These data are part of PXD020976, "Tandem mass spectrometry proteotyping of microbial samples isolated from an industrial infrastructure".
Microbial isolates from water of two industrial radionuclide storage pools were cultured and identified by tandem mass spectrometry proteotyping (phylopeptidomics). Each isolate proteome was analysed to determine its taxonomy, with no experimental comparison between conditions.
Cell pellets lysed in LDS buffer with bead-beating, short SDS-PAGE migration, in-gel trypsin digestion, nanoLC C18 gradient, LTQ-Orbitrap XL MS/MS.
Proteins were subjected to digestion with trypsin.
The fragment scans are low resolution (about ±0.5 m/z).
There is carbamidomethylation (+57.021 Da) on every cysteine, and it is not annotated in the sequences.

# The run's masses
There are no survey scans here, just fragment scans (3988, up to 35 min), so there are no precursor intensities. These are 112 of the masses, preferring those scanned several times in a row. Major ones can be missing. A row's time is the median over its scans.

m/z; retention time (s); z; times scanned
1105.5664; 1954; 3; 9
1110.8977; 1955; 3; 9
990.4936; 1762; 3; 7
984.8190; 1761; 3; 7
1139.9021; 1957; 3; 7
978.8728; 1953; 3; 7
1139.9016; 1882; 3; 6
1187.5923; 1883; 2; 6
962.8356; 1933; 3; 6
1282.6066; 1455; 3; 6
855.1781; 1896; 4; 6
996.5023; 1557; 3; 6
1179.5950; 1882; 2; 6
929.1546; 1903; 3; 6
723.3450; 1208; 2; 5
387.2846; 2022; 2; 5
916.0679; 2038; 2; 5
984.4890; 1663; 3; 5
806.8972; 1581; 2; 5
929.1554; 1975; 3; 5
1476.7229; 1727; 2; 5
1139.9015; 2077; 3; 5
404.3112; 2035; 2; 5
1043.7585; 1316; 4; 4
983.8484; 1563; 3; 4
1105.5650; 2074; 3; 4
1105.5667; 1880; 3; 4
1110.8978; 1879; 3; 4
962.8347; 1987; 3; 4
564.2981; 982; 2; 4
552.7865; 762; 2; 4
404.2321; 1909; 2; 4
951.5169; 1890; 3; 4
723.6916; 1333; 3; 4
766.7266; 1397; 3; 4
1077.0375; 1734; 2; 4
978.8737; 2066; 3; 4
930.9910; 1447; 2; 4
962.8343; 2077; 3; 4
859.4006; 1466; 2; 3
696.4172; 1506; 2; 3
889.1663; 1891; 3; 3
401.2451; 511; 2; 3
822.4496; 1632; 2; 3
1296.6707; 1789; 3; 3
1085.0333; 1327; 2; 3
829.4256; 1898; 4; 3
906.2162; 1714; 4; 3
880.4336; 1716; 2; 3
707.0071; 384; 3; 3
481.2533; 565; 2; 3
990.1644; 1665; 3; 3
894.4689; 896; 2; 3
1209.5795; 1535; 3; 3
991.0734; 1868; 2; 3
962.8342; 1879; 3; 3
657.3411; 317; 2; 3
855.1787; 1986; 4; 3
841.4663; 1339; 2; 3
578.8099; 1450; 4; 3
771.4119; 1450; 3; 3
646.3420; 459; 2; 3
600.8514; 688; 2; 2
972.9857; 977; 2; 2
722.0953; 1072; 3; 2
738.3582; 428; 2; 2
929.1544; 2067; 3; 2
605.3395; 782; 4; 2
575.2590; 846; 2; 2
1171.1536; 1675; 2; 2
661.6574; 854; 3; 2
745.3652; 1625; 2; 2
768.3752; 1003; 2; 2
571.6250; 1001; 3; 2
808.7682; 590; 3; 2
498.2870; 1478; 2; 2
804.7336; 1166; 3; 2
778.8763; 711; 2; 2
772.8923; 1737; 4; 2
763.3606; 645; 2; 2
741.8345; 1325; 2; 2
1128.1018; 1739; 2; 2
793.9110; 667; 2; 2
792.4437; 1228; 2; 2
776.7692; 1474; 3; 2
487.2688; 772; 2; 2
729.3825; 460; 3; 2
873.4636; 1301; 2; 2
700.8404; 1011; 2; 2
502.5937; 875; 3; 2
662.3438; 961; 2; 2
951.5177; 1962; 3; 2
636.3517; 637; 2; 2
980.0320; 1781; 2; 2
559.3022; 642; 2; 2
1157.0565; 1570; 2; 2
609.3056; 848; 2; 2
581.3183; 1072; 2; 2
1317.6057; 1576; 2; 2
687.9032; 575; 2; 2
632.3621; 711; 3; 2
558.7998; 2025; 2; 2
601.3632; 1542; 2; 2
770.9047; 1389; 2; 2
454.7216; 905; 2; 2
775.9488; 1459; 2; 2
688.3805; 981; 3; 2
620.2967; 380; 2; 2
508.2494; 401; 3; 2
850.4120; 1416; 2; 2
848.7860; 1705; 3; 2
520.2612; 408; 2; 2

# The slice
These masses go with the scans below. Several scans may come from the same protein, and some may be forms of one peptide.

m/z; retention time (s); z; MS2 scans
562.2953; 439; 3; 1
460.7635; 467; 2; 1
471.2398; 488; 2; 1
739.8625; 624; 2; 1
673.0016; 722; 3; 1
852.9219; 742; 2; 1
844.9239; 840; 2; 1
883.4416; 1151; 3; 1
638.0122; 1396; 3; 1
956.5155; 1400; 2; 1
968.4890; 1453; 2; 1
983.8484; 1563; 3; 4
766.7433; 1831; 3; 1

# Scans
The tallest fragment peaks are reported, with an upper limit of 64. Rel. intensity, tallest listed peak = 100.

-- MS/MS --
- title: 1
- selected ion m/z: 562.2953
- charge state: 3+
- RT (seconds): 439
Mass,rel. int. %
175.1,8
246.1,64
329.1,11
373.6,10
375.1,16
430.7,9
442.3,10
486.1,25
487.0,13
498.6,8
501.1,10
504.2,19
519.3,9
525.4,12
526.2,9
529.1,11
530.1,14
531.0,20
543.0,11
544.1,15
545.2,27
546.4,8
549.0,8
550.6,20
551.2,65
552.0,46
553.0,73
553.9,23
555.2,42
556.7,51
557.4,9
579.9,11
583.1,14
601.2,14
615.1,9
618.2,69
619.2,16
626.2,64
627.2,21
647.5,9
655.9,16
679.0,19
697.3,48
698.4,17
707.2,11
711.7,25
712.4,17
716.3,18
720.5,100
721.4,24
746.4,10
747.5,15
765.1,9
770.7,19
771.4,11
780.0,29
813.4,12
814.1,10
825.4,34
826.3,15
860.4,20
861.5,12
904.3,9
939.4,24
Suggested sequence: RGDLLAAQNKNEEAR
Certainty: 99%
Other possibilities: none close
Matched peaks:
720.5,b13++
618.2,y5
626.2,b6
246.1,y2
697.3,b7
555.2,b5
825.4,b8
939.4,b9
627.2,b6 iso1
860.4,y7
679.0,y12++
504.2,y4
698.4,b7 iso1
375.1,y3
655.9,b12++
619.2,y5 iso1
826.3,b8 iso1
601.2,y5-NH3
861.5,y7 iso1
329.1,b3
746.4,y6
373.6,y6++
430.7,y7++
765.1,y14++
175.1,y1

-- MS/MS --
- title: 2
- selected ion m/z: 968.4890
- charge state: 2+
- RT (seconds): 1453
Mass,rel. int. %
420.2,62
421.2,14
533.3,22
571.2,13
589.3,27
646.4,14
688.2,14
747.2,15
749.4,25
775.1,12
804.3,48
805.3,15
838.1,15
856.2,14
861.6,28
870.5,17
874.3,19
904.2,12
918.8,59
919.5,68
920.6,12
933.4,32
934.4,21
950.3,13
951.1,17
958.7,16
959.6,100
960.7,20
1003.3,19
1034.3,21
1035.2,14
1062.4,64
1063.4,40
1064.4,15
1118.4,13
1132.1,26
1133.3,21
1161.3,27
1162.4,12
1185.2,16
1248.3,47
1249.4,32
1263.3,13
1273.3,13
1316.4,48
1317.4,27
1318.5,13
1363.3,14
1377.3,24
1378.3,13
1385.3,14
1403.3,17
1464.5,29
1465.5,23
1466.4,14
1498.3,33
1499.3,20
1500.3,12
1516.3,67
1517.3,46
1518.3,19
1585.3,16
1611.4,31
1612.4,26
Suggested sequence: VPQFSESVEEGTLISWK
Certainty: 99%
Other possibilities: none close
Matched peaks:
1516.3,b14
1062.4,y9
420.2,y3
918.8,y16++
804.3,y7
1248.3,y11
1517.3,b14 iso1
1063.4,y9 iso1
1249.4,y11 iso1
933.4,y8
1611.4,y14
1464.5,y13
1161.3,y10
1612.4,y14 iso1
1132.1,b10
1377.3,y12
1465.5,y13 iso1
533.3,y4
934.4,y8 iso1
874.3,b8
1003.3,b9
1403.3,b13
747.2,y6
805.3,y7 iso1
688.2,b6
1385.3,b13-H2O
856.2,b8-H2O
421.2,y3 iso1
1378.3,y12 iso1
1273.3,b12-NH3
775.1,b7
1162.4,y10 iso1

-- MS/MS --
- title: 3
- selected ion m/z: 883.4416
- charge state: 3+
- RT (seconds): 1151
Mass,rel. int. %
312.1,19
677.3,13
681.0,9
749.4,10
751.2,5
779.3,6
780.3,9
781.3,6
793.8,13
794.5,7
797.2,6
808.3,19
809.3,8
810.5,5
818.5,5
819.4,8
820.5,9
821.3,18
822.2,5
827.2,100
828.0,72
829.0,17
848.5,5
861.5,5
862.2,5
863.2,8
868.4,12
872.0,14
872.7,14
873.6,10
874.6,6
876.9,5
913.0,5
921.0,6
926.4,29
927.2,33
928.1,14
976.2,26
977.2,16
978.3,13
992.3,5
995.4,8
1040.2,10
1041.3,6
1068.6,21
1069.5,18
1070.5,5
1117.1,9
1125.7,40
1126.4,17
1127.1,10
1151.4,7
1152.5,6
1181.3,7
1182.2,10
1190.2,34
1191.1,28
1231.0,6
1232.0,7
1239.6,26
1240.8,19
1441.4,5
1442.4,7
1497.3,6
Suggested sequence: AVVENGQVVVRPMNYLAMSYDHR
Certainty: 99%
Other possibilities: none close
Matched peaks:
827.2,y13++ or y21+++
1125.7,y19++
1190.2,y20++
926.4,y15++
976.2,y16++
1239.6,y21++
1068.6,y18++
312.1,y2
808.3,y6
793.8,y20+++
677.3,y5
749.4,y12++
1040.2,y17++
780.3,b8-NH3
995.4,b10
809.3,y6 iso1
1151.4,b11
1152.5,b11 iso1
921.0,b17++
779.3,b8-H2O
781.3,b8-NH3 iso1
992.3,y8
818.5,y13-H2O++
861.5,y7-H2O

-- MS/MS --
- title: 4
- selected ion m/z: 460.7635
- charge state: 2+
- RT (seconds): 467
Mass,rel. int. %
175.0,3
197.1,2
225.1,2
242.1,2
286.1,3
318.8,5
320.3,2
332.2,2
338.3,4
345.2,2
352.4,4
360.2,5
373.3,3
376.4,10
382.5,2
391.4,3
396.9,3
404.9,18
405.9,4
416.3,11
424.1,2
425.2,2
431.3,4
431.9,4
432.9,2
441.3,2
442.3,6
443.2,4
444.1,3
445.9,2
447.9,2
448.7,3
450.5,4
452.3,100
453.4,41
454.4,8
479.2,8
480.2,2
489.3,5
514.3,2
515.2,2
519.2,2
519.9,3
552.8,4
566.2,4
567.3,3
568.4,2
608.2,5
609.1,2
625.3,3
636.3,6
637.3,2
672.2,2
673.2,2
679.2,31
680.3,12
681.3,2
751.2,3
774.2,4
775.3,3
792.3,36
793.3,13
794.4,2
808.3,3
Suggested sequence: KIAEFGQK
Certainty: 99%
Other possibilities: none close
Matched peaks:
792.3,y7
679.2,y6
793.3,y7 iso1
680.3,y6 iso1
479.2,y4
442.3,b4
608.2,y5
425.2,b4-NH3
480.2,y4 iso1
609.1,y5 iso1

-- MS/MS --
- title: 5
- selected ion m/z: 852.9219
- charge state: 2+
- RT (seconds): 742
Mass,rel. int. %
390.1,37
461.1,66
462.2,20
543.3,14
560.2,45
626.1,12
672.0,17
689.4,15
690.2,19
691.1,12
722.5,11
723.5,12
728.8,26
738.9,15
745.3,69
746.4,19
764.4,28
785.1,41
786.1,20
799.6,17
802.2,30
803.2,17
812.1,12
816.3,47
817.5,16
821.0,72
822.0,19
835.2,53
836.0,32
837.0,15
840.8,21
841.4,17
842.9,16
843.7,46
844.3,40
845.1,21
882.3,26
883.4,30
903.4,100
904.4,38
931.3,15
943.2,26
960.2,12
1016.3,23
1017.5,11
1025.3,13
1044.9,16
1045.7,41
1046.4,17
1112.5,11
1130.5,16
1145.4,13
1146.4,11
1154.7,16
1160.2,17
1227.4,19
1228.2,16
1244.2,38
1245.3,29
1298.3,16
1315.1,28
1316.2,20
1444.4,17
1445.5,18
Suggested sequence: LM[Oxidation]AENNLSAGQVAGTGR
Certainty: 99%
Other possibilities: none close
Matched peaks:
903.4,y10
745.3,y8
461.1,y5 or b4
816.3,y9
843.7,precursor-H2O++
560.2,y6
904.4,y10 iso1
390.1,y4
802.2,b7
1016.3,y11
746.4,y8 iso1
803.2,b7 iso1
817.5,y9 iso1
1130.5,y12
1145.4,b11
1146.4,b11 iso1
1112.5,y12-H2O

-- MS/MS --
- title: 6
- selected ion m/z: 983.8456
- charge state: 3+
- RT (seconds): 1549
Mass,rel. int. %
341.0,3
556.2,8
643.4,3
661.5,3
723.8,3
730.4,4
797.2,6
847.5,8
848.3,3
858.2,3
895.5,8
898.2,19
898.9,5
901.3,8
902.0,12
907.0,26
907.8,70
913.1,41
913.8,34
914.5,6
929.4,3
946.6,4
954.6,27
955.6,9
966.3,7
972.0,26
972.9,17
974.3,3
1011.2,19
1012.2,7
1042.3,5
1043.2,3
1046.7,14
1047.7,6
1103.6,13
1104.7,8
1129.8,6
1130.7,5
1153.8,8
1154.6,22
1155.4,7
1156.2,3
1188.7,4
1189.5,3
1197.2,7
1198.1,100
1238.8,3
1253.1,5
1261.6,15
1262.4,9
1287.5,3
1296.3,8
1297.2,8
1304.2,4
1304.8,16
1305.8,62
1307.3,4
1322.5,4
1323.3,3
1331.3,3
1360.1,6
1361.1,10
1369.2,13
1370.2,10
Suggested sequence: LVQSQSTNAILTTFNEVNMKPVMDLR
Certainty: 99%
Other possibilities: none close
Matched peaks:
1198.1,y21++
913.1,y24+++
954.6,y16++
972.0,b18-H2O++
898.2,y15++
1011.2,y17++
1261.6,y22++
1046.7,y18++ or b19++
1103.6,y9
1369.2,y24++
847.5,y14++
556.2,b5
1104.7,y9 iso1
797.2,y13++
730.4,y6
929.4,b9
643.4,b6

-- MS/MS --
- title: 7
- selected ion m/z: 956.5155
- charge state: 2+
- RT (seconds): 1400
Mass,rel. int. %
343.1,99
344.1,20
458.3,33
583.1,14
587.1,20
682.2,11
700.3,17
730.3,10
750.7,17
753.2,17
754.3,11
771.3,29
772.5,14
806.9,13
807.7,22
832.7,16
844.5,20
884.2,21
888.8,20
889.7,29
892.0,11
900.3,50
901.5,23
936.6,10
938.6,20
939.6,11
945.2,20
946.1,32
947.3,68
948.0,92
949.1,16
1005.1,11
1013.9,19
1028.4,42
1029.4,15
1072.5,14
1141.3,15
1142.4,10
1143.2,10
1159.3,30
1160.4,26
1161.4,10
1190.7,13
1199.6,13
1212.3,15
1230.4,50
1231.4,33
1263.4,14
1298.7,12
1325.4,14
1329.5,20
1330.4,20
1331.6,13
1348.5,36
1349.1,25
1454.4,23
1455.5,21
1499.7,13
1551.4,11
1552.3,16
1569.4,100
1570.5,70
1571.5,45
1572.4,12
Suggested sequence: EAVLGLVAMKEALEDPAR
Certainty: 99%
Other possibilities: none close
Matched peaks:
1569.4,b15
343.1,y3
1570.5,b15 iso1
947.3,precursor-H2O++
1230.4,y11
900.3,y8
1028.4,y9
458.3,y4
1231.4,y11 iso1
1159.3,y10
771.3,y7
1160.4,y10 iso1
901.5,y8 iso1
884.2,b9
1329.5,y12
1330.4,y12 iso1
587.1,y5
700.3,y6
753.2,b8
1212.3,b12 or y11-H2O
1029.4,y9 iso1
1141.3,b11 or y10-H2O
583.1,b6
1325.4,b13
772.5,y7 iso1
806.9,y15++
1499.7,y14
682.2,b7
754.3,b8 iso1
892.0,y17++

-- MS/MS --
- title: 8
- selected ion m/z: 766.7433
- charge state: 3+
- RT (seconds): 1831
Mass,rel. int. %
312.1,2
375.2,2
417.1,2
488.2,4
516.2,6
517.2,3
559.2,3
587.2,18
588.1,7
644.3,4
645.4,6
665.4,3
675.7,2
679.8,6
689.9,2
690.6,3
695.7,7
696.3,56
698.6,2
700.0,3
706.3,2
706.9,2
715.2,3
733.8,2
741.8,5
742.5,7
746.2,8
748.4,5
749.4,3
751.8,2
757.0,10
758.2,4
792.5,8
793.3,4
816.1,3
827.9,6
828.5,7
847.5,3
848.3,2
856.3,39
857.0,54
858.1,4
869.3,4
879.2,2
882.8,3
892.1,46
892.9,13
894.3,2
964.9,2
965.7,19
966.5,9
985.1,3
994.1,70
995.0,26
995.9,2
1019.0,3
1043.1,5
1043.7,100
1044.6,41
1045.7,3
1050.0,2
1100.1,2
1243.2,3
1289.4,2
Suggested sequence: VLVGFAGATADAFSLLDRFEAK
Certainty: 90%
Other possibilities: none close
Matched peaks:
1043.7,y20++
994.1,y19++
696.3,y20+++
892.1,y17++
856.3,y16++
965.7,y18++
587.2,b6
792.5,y14++
588.1,b6 iso1
827.9,y15++
516.2,b5
748.4,y6-NH3
749.4,y6-NH3 iso1
517.2,b5 iso1
706.3,y12++

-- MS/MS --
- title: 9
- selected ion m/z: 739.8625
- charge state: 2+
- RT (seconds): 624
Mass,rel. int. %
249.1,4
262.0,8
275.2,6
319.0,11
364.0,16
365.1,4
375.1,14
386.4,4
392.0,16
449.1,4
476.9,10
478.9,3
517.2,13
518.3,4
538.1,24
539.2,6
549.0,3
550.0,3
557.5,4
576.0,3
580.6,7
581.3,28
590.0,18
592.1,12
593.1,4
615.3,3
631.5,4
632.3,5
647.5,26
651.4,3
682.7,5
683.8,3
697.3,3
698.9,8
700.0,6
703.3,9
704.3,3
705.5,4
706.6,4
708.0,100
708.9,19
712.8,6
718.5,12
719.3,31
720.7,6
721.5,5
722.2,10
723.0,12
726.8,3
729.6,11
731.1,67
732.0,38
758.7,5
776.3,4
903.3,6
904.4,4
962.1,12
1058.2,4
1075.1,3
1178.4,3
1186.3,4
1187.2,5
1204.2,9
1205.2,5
Suggested sequence: NADQM[Oxidation]SLADIEKK
Certainty: 99%
Other possibilities: none close
Matched peaks:
731.1,precursor-H2O++
647.5,y11++
590.0,y10++
517.2,y4
962.1,b9
703.3,y6
1204.2,b11
275.2,y2
903.3,y8
1205.2,b11 iso1
1187.2,b11-NH3
632.3,y5
682.7,y12++
1186.3,b11-H2O
776.3,b7
904.4,y8 iso1
1058.2,b10-NH3
518.3,y4 iso1
704.3,y6 iso1
576.0,b5
1075.1,b10
1178.4,y10

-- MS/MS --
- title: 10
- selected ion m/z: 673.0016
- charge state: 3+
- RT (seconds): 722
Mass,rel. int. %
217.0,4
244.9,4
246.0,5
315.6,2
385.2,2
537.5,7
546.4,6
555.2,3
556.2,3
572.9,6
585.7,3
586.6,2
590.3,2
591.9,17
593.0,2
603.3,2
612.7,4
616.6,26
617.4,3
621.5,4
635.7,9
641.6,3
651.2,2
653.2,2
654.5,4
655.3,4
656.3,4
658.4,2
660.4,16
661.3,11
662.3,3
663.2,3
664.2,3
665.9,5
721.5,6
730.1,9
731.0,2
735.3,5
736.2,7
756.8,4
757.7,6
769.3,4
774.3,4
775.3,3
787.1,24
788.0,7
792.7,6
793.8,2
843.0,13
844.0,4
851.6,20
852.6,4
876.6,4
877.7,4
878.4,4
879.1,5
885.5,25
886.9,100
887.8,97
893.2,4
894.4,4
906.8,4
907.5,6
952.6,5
Suggested sequence: LMAENNLSAGQVAGTGRDGR
Certainty: 99%
Other possibilities: none close
Matched peaks:
886.9,y18++
616.6,y13++
787.1,y16++
851.6,y17++
591.9,y18+++
635.7,y19+++
730.1,y15++
572.9,y12++
952.6,y19++

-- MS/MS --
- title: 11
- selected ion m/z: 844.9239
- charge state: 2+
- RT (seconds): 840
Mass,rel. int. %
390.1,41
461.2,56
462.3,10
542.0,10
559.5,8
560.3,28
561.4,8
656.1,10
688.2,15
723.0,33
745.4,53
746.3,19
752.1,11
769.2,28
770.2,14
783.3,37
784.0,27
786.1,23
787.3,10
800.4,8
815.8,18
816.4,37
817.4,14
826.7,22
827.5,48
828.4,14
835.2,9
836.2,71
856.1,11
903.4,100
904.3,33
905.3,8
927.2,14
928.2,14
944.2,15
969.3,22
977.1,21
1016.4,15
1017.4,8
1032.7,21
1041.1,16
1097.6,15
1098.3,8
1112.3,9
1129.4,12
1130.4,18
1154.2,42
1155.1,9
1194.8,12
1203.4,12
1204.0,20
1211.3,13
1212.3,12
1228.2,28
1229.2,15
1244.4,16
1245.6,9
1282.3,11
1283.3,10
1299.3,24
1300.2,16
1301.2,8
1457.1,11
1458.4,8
Against scan 5, the neutral mass is about 16.00 Da lighter. Shared peaks include that scan's y4, y6, y8, y9, y10, y11 and y12. Shifted by that mass: that scan's b7 to 786.1, b11 to 1129.4.
Suggested sequence: LMAENNLSAGQVAGTGR
Certainty: 99%
Other possibilities: none close
Matched peaks:
903.4,y10
836.2,precursor-H2O++
461.2,y5
745.4,y8
390.1,y4
816.4,y9
904.3,y10 iso1
723.0,y15++
560.3,y6
769.2,b7-NH3
786.1,b7
746.3,y8 iso1
1130.4,y12
1244.4,y13
688.2,y7
1016.4,y11
944.2,b9
817.4,y9 iso1
770.2,b7-NH3 iso1
1129.4,b11
656.1,b6-NH3
462.3,y5 iso1
1245.6,y13 iso1
1017.4,y11 iso1
561.4,y6 iso1

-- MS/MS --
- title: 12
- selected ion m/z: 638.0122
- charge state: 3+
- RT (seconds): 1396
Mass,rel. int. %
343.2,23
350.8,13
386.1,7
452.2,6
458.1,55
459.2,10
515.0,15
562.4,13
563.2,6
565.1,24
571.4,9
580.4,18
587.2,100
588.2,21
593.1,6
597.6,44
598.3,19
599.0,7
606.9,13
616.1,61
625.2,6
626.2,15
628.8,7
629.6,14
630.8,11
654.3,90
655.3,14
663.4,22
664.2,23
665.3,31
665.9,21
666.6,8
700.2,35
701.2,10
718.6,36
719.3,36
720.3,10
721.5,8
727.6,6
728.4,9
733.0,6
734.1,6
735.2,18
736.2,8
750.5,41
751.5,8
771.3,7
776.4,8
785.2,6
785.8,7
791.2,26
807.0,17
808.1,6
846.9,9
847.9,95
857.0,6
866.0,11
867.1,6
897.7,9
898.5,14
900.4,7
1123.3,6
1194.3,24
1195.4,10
Same neutral mass as scan 7, in a different charge state and at about the same time. The peaks in common include scan 7's y3, y4, y5, y6, y7, y8 and y15++.
Suggested sequence: EAVLGLVAMKEALEDPAR
Certainty: 99%
Other possibilities: none close
Matched peaks:
587.2,y5
654.3,b13-H2O++ or a7
616.1,y11++
458.1,y4
750.5,y14++
700.2,y6
665.3,y12++
343.2,y3
663.4,b13++
588.2,y5 iso1
580.4,y10++
807.0,y15++
515.0,y9++
350.8,y6++
606.9,b12++ or y11-H2O++
562.4,b11-H2O++
701.2,y6 iso1
459.2,y4 iso1
728.4,b14++
776.4,b15-H2O++
386.1,y7++
900.4,y8
771.3,y7
452.2,b5-H2O

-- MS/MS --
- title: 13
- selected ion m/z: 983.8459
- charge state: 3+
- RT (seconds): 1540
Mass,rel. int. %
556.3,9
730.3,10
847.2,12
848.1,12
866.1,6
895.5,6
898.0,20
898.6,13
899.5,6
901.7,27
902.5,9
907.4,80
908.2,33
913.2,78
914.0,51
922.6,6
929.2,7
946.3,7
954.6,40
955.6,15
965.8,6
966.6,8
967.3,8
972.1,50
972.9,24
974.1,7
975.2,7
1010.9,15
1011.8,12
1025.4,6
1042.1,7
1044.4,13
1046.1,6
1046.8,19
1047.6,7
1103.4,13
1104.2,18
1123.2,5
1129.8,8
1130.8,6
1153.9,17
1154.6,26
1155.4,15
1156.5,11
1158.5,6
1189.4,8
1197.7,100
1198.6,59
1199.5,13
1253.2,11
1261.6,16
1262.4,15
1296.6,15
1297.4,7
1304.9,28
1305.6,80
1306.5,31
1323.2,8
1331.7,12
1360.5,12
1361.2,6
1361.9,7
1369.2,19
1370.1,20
Same precursor as scan 6 and at about the same time. Recurring here: that scan's y14++, y15++, y16++, y17++, y21++, y22++, y24++ and y24+++.
Suggested sequence: LVQSQSTNAILTTFNEVNMKPVMDLR
Certainty: 99%
Other possibilities: none close
Matched peaks:
1197.7,y21++
1305.6,y23++
913.2,y24+++
972.1,b18-H2O++
954.6,y16++
898.0,y15++
1369.2,y24++
1046.8,y18++ or b19++
1153.9,y20++
1261.6,y22++
1010.9,y17++
1103.4,y9 or y19++
847.2,y14++
1331.7,y11
730.3,y6
556.3,b5

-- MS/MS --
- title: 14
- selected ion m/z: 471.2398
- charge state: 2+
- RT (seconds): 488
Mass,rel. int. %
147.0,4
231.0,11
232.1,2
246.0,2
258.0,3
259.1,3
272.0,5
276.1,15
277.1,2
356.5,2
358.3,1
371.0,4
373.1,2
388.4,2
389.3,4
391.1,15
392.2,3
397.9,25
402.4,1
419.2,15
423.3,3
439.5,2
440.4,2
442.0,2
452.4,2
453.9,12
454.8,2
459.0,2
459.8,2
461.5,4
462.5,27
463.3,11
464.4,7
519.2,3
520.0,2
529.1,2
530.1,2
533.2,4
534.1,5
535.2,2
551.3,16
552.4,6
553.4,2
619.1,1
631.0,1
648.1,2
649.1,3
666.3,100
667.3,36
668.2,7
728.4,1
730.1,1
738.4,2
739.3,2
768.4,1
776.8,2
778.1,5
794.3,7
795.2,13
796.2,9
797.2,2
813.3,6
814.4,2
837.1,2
Suggested sequence: FKDQFEK
Certainty: 99%
Other possibilities: none close
Matched peaks:
666.3,y5
667.3,y5 iso1
462.5,precursor-H2O++
397.9,y6++
551.3,y4
276.1,y2 or b2
391.1,b3
795.2,b6
794.3,y6
552.4,y4 iso1
147.0,y1
533.2,y4-H2O
423.3,y3
519.2,b4
392.2,b3 iso1
373.1,b3-H2O

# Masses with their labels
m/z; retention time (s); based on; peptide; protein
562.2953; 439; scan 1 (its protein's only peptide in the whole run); RGDLLAAQNKNEEAR; Tetratricopeptide repeat protein (A0A2P4RJT0) (rests on one peptide)
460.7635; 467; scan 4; KIAEFGQK; Dihydrolipoyllysine-residue succinyltransferase component of 2-oxoglutarate dehydrogenase complex (A0A2N4TM17)
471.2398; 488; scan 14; FKDQFEK; Dihydrolipoyllysine-residue succinyltransferase component of 2-oxoglutarate dehydrogenase complex (A0A2N4TM17)
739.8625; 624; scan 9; NADQM[Oxidation]SLADIEKK; Dihydrolipoyllysine-residue succinyltransferase component of 2-oxoglutarate dehydrogenase complex (A0A2N4TM17)
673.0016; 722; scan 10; LMAENNLSAGQVAGTGRDGR; Dihydrolipoyllysine-residue succinyltransferase component of 2-oxoglutarate dehydrogenase complex (A0A2N4TM17)
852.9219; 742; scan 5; LM[Oxidation]AENNLSAGQVAGTGR; Dihydrolipoyllysine-residue succinyltransferase component of 2-oxoglutarate dehydrogenase complex (A0A2N4TM17)
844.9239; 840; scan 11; LMAENNLSAGQVAGTGR; Dihydrolipoyllysine-residue succinyltransferase component of 2-oxoglutarate dehydrogenase complex (A0A2N4TM17)
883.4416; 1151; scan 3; AVVENGQVVVRPMNYLAMSYDHR; Dihydrolipoyllysine-residue succinyltransferase component of 2-oxoglutarate dehydrogenase complex (A0A2N4TM17)
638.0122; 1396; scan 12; EAVLGLVAMKEALEDPAR; Dihydrolipoyllysine-residue succinyltransferase component of 2-oxoglutarate dehydrogenase complex (A0A2N4TM17)
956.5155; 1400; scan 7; EAVLGLVAMKEALEDPAR; Dihydrolipoyllysine-residue succinyltransferase component of 2-oxoglutarate dehydrogenase complex (A0A2N4TM17)
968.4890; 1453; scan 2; VPQFSESVEEGTLISWK; Dihydrolipoyllysine-residue succinyltransferase component of 2-oxoglutarate dehydrogenase complex (A0A2N4TM17)
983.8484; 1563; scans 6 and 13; LVQSQSTNAILTTFNEVNMKPVMDLR; Dihydrolipoyllysine-residue succinyltransferase component of 2-oxoglutarate dehydrogenase complex (A0A2N4TM17)
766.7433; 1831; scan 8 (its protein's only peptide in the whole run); VLVGFAGATADAFSLLDRFEAK; hslV (rests on one peptide)

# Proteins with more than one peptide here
- Scans 2, 3, 4, 5, 6, 7, 9, 10, 11, 12, 13 and 14: 9 peptides of Dihydrolipoyllysine-residue succinyltransferase component of 2-oxoglutarate dehydrogenase complex (C0Q88_20115, A0A2N4TM17, Ralstonia pickettii). These scans cover residues 8-24, 125-144, 207-232, 235-241, 301-320, 370-392 and 398-415 of its 420 residues.